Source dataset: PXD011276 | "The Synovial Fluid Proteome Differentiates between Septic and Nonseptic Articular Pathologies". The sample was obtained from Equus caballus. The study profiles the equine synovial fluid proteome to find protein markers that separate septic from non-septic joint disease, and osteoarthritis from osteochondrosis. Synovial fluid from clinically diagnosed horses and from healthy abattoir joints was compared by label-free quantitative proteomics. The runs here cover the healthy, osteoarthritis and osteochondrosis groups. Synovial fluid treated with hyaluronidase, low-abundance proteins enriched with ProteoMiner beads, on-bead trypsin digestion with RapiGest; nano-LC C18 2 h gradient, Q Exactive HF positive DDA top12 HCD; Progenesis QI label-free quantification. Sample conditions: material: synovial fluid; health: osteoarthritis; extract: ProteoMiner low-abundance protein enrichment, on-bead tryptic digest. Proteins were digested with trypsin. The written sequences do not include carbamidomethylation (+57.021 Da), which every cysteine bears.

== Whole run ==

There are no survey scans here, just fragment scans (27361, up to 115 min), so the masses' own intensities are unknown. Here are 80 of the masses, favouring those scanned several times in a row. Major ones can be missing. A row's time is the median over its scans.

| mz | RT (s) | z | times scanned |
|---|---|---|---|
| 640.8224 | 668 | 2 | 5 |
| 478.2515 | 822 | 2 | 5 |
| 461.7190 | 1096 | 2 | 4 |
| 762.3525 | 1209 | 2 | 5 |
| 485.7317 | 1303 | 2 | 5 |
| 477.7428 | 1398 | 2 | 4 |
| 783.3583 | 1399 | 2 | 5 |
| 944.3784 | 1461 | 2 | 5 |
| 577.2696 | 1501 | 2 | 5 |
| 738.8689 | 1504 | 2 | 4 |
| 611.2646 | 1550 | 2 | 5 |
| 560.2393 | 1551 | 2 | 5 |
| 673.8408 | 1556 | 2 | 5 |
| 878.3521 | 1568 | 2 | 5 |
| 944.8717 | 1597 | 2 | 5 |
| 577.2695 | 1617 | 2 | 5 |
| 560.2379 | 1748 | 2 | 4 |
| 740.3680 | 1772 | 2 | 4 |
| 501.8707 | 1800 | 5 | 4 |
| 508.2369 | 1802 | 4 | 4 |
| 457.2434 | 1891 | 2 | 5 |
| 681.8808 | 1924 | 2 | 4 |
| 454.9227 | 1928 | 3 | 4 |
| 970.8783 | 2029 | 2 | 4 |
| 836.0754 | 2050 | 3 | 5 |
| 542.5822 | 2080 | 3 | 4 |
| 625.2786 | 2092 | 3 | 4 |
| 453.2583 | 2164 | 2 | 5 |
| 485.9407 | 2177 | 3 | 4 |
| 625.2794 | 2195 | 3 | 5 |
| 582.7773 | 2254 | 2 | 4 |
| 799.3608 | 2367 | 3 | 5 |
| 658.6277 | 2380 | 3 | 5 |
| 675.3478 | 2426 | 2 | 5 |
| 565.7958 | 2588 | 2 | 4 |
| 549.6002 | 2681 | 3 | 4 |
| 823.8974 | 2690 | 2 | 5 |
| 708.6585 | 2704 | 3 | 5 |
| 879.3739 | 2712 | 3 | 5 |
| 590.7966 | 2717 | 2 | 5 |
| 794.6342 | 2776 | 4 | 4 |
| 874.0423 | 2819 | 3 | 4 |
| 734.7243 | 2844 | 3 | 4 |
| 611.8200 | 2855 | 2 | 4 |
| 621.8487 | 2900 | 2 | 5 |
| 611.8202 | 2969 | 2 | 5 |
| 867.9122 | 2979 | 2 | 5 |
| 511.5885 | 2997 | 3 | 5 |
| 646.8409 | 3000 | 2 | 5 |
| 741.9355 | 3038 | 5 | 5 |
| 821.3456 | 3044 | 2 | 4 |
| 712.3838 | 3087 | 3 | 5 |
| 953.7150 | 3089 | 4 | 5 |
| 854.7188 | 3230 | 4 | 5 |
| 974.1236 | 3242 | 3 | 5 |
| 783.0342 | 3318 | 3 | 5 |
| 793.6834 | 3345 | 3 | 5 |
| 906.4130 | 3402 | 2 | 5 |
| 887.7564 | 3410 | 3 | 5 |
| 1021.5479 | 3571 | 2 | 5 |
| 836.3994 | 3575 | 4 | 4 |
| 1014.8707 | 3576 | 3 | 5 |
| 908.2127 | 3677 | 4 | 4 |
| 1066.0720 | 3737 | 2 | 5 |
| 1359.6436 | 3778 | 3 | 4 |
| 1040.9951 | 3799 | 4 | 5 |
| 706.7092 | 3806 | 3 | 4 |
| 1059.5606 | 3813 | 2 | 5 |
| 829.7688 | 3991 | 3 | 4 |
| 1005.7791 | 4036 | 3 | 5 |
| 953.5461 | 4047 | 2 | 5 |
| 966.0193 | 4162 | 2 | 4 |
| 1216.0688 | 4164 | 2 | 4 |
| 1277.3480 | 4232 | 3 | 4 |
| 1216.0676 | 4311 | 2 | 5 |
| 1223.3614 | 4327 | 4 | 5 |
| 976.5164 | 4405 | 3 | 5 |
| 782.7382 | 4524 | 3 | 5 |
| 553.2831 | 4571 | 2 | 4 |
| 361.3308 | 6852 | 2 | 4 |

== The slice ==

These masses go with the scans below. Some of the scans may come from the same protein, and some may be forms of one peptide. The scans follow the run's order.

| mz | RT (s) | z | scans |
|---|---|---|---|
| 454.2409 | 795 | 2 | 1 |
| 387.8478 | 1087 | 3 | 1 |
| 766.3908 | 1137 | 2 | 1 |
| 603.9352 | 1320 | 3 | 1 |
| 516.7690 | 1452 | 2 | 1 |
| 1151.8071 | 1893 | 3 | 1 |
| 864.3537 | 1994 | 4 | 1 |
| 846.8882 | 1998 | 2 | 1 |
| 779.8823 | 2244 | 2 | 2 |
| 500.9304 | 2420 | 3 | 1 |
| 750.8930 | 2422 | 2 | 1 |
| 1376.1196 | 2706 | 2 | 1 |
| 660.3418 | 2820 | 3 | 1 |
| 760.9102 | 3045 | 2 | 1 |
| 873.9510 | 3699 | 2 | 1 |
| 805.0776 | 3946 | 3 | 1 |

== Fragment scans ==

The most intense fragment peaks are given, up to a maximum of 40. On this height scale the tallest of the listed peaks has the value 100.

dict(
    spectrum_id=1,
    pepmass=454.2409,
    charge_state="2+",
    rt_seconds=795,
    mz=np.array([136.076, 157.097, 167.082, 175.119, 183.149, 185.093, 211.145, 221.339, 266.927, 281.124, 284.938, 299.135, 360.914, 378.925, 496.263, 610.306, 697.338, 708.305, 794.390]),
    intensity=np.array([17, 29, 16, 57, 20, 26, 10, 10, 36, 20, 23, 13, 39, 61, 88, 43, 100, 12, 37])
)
Ion assignments: internal-PS-CO = 157.097; internal-PS-H2O = 167.082; y1 = 175.119; a2 = 183.149; internal-PS = 185.093; b2 = 211.145; internal-PSN-H2O = 281.124; internal-PSN = 299.135; y4 = 496.263; y5 = 610.306; y6 = 697.338; y7 = 794.390
Rank 1: IPSNPSHR, 99%

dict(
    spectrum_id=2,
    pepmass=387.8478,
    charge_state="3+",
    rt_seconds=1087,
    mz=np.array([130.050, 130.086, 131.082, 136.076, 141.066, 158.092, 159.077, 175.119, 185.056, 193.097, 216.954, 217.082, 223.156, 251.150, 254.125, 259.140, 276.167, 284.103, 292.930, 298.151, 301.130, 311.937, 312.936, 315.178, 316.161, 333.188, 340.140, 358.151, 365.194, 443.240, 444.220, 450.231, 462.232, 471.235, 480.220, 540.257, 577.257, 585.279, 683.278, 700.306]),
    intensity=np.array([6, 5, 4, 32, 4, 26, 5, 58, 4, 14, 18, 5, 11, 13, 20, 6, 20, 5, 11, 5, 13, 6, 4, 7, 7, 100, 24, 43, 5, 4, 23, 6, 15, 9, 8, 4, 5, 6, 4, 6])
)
Ion assignments: internal-GT-CO = 131.082; imm. Y = 136.076; internal-GT-H2O = 141.066; y1-NH3 = 158.092; internal-GT = 159.077; y1 = 175.119; a2 = 193.097; internal-HL-CO = 223.156; internal-HL = 251.150; y2-NH3 = 259.140; y2 = 276.167; internal-YH = 301.130; y3-H2O = 315.178; y3-NH3 = 316.161; y3 = 333.188; b3-H2O = 340.140; b3 = 358.151; internal-HLN = 365.194; a4 = 443.240; y4-H2O = 444.220; y4 = 462.232; b4 = 471.235; internal-HLND = 480.220; y5 = 577.257; b5 = 585.279; b6-NH3 = 683.278; b6 = 700.306
Rank 1: GYHLNDEGTR, 99%

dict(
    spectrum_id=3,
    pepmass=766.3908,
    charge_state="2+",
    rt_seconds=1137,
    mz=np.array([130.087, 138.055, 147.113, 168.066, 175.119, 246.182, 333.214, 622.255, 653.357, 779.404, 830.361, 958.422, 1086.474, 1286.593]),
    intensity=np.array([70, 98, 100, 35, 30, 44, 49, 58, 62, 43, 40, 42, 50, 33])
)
Ion assignments: y1-NH3 = 130.087; y1 = 147.113; y2 = 246.182; y3 = 333.214; b7 = 830.361; b8 = 958.422; b9 = 1086.474; b11 = 1286.593
Rank 1: VRSDENEQQLSVK, 99%

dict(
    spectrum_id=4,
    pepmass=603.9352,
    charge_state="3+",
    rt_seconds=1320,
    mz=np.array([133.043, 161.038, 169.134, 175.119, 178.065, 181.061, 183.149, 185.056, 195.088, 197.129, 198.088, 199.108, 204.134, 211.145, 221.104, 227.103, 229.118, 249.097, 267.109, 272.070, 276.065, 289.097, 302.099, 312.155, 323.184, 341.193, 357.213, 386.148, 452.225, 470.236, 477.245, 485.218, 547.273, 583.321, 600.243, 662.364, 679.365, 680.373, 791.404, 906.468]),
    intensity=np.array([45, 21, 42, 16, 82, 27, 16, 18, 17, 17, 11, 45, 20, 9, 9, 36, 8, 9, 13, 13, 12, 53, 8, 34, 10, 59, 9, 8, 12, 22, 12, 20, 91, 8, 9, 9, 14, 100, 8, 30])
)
Ion assignments: a1 = 133.043; internal-PV-CO = 169.134; internal-PI-CO = 183.149; internal-HG = 195.088; internal-PV = 197.129; internal-PE-CO = 199.108; y2 = 204.134; internal-PI = 211.145; internal-PE = 227.103; internal-EH-H2O = 249.097; internal-EH = 267.109; b2-NH3 = 272.070; internal-DC = 276.065; b2 = 289.097; internal-PVD = 312.155; y3-H2O = 323.184; y3 = 341.193; b3 = 386.148; y4-H2O = 452.225; y4 = 470.236; internal-PIEH = 477.245; b4 = 485.218; y5 = 583.321; b5 = 600.243; y6-H2O = 662.364; y6 = 680.373; y7-H2O = 791.404; y8 = 906.468
Rank 1: CQPVDCGSPEPIEHGK, 99%

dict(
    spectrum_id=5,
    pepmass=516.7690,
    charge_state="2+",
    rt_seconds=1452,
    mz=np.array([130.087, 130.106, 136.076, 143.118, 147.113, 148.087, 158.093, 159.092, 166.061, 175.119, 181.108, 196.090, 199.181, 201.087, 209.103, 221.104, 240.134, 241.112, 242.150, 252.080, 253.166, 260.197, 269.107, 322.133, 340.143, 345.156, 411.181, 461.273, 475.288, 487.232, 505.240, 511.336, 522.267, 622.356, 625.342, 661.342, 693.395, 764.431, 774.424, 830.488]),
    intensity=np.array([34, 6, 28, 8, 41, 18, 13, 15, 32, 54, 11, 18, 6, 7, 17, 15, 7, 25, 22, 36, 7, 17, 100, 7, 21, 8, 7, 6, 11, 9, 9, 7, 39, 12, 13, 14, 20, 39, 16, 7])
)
Ion assignments: y1-NH3 = 130.087; y1 = 147.113; internal-HA-CO = 181.108; internal-HA = 209.103; a2 = 241.112; y2 = 260.197; b2 = 269.107; b3-H2O = 322.133; b3 = 340.143; b4 = 411.181; y5 = 475.288; y6 = 622.356; y7 = 693.395; y8 = 764.431
Rank 1: MHAAFGGTLK, 99%

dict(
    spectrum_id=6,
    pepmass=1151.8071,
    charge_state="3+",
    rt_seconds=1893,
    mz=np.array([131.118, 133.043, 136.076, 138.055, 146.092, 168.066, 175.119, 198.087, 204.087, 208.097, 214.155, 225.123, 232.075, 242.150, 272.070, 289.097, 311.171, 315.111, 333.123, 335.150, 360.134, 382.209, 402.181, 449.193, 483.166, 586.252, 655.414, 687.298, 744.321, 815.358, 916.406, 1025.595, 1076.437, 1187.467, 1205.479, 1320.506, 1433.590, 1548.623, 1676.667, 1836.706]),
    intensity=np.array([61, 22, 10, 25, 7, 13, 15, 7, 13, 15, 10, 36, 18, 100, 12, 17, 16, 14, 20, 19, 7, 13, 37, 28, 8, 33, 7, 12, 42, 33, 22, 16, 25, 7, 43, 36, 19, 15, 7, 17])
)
Ion assignments: imm. C(cam) = 133.043; imm. Y = 136.076; y1 = 175.119; a2 = 214.155; b2-NH3 = 225.123; internal-CA = 232.075; b2 = 242.150; internal-QC = 289.097; internal-CAT-H2O = 315.111; internal-CAT = 333.123; y2 = 335.150; internal-QCA = 360.134; b3 = 402.181; y3 = 449.193; y4 = 586.252; y5 = 687.298; y6 = 744.321; y7 = 815.358; y8 = 916.406; y9 = 1076.437; y10-H2O = 1187.467; y10 = 1205.479; y11 = 1320.506; y12 = 1433.590; y13 = 1548.623; y14 = 1676.667; y15 = 1836.706
Rank 1: IQCATGYEQSEHNVCQDIDECTAGTHNCR, 99%

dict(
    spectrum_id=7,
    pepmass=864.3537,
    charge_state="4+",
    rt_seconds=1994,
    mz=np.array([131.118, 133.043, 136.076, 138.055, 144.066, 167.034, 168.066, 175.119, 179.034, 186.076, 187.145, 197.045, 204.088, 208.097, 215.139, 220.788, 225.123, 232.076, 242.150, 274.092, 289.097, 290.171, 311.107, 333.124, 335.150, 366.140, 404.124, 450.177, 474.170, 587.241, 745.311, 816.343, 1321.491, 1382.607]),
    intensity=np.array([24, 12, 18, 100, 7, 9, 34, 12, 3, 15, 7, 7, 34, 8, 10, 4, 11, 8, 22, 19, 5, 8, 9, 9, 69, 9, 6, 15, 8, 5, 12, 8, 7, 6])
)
Against scan 6, the neutral mass is about 0.99 Da heavier. The peaks in common include that scan's b2, y1 and y2. Moved by the same mass: scan 6's y3 to 450.177, y4 to 587.241, y6 to 745.311, y7 to 816.343, y11 to 1321.491.
Ion assignments: imm. C(cam) = 133.043; imm. Y = 136.076; y1 = 175.119; b2-NH3 = 225.123; b2 = 242.150; internal-CAT = 333.124; y2 = 335.150; internal-CQD = 404.124; y3 = 450.177; y4 = 587.241; y6 = 745.311; y7 = 816.343; y11 = 1321.491
Rank 1: IQCATGYEQSEHNVCQDIDECTAGTHN[Deamidated]CR, 90%

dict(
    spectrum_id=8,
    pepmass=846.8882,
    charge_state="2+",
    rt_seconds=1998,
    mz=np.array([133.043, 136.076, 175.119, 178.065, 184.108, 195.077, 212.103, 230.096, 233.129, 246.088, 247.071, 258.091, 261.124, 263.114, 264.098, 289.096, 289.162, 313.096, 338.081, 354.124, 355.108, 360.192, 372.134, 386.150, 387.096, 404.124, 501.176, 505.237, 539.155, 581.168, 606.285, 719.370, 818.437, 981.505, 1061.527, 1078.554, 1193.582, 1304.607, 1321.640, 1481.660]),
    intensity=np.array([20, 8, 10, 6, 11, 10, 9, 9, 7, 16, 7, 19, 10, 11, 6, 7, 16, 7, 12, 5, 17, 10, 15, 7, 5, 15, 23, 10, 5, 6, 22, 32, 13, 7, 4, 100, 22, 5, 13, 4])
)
Ion assignments: imm. C(cam) = 133.043; imm. Y = 136.076; y1 = 175.119; a2 = 184.108; b2-NH3 = 195.077; b2 = 212.103; internal-PC-CO = 230.096; internal-PY-CO = 233.129; internal-PC = 258.091; internal-PY = 261.124; internal-CQ = 289.096; y2 = 289.162; b3-H2O = 354.124; b3-NH3 = 355.108; internal-PYV = 360.192; b3 = 372.134; internal-PCQ = 386.150; internal-CQD = 404.124; internal-PCQD = 501.176; y4 = 505.237; y5 = 606.285; y6 = 719.370; y7 = 818.437; y8 = 981.505; y9-NH3 = 1061.527; y9 = 1078.554; y10 = 1193.582; y11-NH3 = 1304.607; y11 = 1321.640; y12 = 1481.660
Rank 1: NPCQDPYVLTSENR, 99%

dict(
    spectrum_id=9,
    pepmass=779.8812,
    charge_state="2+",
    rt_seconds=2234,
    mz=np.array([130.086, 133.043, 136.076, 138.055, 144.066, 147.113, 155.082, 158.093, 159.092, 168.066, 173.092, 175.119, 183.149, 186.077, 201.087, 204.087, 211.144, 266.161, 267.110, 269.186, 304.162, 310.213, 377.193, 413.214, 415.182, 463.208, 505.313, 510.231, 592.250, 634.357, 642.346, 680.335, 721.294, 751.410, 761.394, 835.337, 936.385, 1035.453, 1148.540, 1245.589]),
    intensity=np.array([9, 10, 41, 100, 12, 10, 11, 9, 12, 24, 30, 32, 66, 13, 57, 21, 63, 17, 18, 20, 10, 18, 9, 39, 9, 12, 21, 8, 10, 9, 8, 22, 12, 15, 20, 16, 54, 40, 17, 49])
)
Ion assignments: imm. C(cam) = 133.043; y1-NH3 = 158.093; a2 = 173.092; y1 = 175.119; b2 = 201.087; internal-PLV = 310.213; y3 = 463.208; y4 = 592.250; y5 = 721.294; y6 = 835.337; y7 = 936.385; y8 = 1035.453; y9 = 1148.540; y10 = 1245.589
Rank 1: AEIPLVTNEECQR, 99%

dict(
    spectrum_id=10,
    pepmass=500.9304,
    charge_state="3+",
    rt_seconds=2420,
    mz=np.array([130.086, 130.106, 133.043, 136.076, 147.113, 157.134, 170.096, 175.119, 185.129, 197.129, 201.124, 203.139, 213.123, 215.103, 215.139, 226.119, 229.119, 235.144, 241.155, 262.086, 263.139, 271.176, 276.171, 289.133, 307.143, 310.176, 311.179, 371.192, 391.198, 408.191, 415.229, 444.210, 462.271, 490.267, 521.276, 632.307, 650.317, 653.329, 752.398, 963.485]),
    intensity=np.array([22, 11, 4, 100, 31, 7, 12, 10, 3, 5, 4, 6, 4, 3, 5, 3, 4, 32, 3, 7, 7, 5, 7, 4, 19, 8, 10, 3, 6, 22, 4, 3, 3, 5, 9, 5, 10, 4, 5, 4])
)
Ion assignments: y1-NH3 = 130.086; imm. C(cam) = 133.043; imm. Y = 136.076; y1 = 147.113; internal-IT-H2O = 197.129; internal-VE-CO = 201.124; internal-DV = 215.103; internal-IT = 215.139; internal-VE = 229.119; a2 = 235.144; internal-TC = 262.086; b2 = 263.139; internal-FK = 276.171; y2-H2O = 289.133; y2 = 307.143; internal-FKD = 391.198; y3 = 408.191; internal-VFKD = 490.267; y4 = 521.276; y5-H2O = 632.307; y5 = 650.317; b5 = 653.329; b6 = 752.398; y8 = 963.485
Rank 1: YVFKDVVEITCK, 99%

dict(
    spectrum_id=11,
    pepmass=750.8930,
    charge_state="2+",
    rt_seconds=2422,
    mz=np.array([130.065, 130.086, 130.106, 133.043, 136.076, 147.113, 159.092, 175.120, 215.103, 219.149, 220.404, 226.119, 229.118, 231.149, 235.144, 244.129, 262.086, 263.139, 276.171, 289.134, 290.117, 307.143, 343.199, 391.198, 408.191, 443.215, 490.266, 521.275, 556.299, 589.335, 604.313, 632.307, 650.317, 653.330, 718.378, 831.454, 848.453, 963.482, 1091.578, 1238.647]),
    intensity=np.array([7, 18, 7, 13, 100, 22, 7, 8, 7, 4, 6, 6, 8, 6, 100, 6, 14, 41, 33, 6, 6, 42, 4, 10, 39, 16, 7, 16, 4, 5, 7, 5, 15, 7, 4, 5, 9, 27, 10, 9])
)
Same neutral mass as scan 10, in a different charge state and at about the same time. Shared peaks include scan 10's b2, b5, y1, y2, y3, y4, y5 and y8.
Ion assignments: y1-NH3 = 130.086; imm. C(cam) = 133.043; imm. Y = 136.076; y1 = 147.113; internal-DV = 215.103; internal-VE = 229.118; a2 = 235.144; internal-KD = 244.129; internal-TC = 262.086; b2 = 263.139; internal-FK = 276.171; y2-H2O = 289.134; y2-NH3 = 290.117; y2 = 307.143; internal-KDV = 343.199; internal-FKD = 391.198; y3 = 408.191; internal-DVVE = 443.215; internal-VFKD = 490.266; y4 = 521.275; y5-H2O = 632.307; y5 = 650.317; b5 = 653.330; y7 = 848.453; y8 = 963.482; y9 = 1091.578; y10 = 1238.647
Rank 1: YVFKDVVEITCK, 99%

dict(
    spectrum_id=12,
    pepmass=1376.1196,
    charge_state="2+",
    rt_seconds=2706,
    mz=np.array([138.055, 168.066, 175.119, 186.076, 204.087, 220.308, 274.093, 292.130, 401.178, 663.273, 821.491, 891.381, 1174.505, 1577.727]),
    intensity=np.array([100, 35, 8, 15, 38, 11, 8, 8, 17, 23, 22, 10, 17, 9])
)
Ion assignments: y1 = 175.119; b3 = 401.178; b5 = 663.273; y7 = 821.491; b7 = 891.381; b10 = 1174.505; y14 = 1577.727
Rank 1: REDFDVEPADSEGHCADSLIFVSR, 90%

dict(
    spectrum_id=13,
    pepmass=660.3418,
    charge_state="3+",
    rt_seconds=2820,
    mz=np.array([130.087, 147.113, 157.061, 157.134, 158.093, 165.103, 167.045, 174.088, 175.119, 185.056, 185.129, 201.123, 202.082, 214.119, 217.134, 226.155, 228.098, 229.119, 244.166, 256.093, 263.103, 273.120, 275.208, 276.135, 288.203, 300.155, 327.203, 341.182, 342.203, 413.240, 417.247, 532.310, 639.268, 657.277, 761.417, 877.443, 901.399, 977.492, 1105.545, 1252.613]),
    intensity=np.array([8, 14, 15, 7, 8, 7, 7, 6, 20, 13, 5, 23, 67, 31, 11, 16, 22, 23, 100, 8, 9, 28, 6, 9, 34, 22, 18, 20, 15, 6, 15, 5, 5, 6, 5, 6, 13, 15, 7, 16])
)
Ion assignments: y1-NH3 = 130.087; y1 = 147.113; a2 = 174.088; b2-NH3 = 185.056; b2 = 202.082; b3-NH3 = 256.093; b3 = 273.120; y2 = 275.208; internal-ALD = 300.155; internal-LDI = 342.203; internal-ALDI = 413.240; y4 = 532.310; y6 = 761.417; y8 = 977.492; y9 = 1105.545; y10 = 1252.613
Rank 1: SNALDIIFQTDQTEQKK, 99%

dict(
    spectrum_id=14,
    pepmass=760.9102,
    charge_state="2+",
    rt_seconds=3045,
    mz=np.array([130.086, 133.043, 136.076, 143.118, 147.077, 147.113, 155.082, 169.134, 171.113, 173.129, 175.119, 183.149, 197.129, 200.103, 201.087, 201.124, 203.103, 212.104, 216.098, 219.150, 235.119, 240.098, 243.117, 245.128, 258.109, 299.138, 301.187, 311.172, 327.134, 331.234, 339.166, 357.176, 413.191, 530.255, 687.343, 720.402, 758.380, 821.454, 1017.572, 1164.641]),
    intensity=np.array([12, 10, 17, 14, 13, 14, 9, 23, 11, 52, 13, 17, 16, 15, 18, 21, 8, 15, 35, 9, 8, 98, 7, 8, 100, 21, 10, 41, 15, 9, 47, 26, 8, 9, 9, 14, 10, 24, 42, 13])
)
Ion assignments: y1-NH3 = 130.086; y1 = 147.113; internal-PV-CO = 169.134; internal-VT-CO = 173.129; internal-PV = 197.129; internal-QA = 200.103; internal-VT = 201.124; internal-TGG = 216.098; b2-H2O = 240.098; internal-FP = 245.128; b2 = 258.109; y3 = 331.234; b3-H2O = 339.166; b3 = 357.176; y7 = 720.402; y8 = 821.454; y10 = 1017.572; y11 = 1164.641
Rank 1: EQVFPVTGGFQALK, 99%

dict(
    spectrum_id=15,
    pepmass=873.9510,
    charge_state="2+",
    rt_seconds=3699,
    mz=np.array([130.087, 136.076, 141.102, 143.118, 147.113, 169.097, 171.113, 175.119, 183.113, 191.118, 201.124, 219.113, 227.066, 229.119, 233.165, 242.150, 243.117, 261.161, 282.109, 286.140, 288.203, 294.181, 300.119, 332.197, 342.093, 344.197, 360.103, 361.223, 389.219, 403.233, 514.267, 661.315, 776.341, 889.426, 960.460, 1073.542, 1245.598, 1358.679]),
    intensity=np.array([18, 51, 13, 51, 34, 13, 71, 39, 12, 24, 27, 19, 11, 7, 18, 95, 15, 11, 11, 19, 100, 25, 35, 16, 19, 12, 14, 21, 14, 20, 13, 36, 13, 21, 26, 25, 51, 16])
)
Ion assignments: no ion series assigned
Rank 1: no reliable match

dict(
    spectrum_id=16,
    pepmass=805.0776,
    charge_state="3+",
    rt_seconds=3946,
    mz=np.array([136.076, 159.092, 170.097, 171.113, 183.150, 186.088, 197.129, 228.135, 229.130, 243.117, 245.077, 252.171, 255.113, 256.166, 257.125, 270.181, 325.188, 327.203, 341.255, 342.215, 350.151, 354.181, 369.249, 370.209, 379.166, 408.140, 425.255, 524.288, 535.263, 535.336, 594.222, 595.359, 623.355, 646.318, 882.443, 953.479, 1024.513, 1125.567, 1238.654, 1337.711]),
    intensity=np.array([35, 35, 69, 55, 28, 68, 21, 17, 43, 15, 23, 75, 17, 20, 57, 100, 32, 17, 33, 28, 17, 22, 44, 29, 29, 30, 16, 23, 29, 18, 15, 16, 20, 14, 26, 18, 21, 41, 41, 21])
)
Ion assignments: imm. Y = 136.076; imm. W = 159.092; b3 = 186.088; a4 = 229.130; b4 = 257.125; a5 = 342.215; b5 = 370.209; internal-DEY = 408.140; internal-DEYW = 594.222; y5 = 646.318; y7 = 882.443; y8 = 953.479; y9 = 1024.513; y10 = 1125.567; y11 = 1238.654; y12 = 1337.711
Rank 1: AGGALIDEYWVLTAAHVVEENR, 90%

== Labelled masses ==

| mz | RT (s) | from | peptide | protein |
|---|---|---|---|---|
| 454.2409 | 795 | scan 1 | IPSNPSHR | EFEMP1 |
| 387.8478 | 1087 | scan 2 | GYHLNDEGTR | FBLN1 |
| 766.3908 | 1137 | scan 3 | VRSDENEQQLSVK | MASP1 |
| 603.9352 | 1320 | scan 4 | CQPVDCGSPEPIEHGK | C1S |
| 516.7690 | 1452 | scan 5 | MHAAFGGTLK | PLTP |
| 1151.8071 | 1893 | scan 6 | IQCATGYEQSEHNVCQDIDECTAGTHNCR | EFEMP1 |
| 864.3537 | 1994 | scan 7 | IQCATGYEQSEHNVCQDIDECTAGTHN[Deamidated]CR | EFEMP1 |
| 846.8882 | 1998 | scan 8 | NPCQDPYVLTSENR | EFEMP1 |
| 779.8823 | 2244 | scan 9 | AEIPLVTNEECQR | F11 |
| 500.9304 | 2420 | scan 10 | YVFKDVVEITCK | C1S |
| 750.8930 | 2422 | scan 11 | YVFKDVVEITCK | C1S |
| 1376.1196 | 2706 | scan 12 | REDFDVEPADSEGHCADSLIFVSR | C1S |
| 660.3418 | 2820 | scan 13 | SNALDIIFQTDQTEQKK | C1S |
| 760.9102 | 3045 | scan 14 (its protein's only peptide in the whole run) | EQVFPVTGGFQALK | ANTXR2 (rests on one peptide) |
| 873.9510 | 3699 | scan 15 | no label | - |
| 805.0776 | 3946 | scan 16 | AGGALIDEYWVLTAAHVVEENR | C1S |

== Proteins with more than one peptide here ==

- Scans 1, 6, 7 and 8: 3 peptides of EGF-containing fibulin-like extracellular matrix protein 1 (EFEMP1, F6PVG3). These scans cover residues 270-306 and 484-497 of its 614 residues.
- Scans 4, 10, 11, 12, 13 and 16: 5 peptides of Complement C1s subcomponent (C1S, A0A9L0SXE9). These scans cover residues 241-264, 286-302, 332-343, 375-390 and 481-502 of its 710 residues.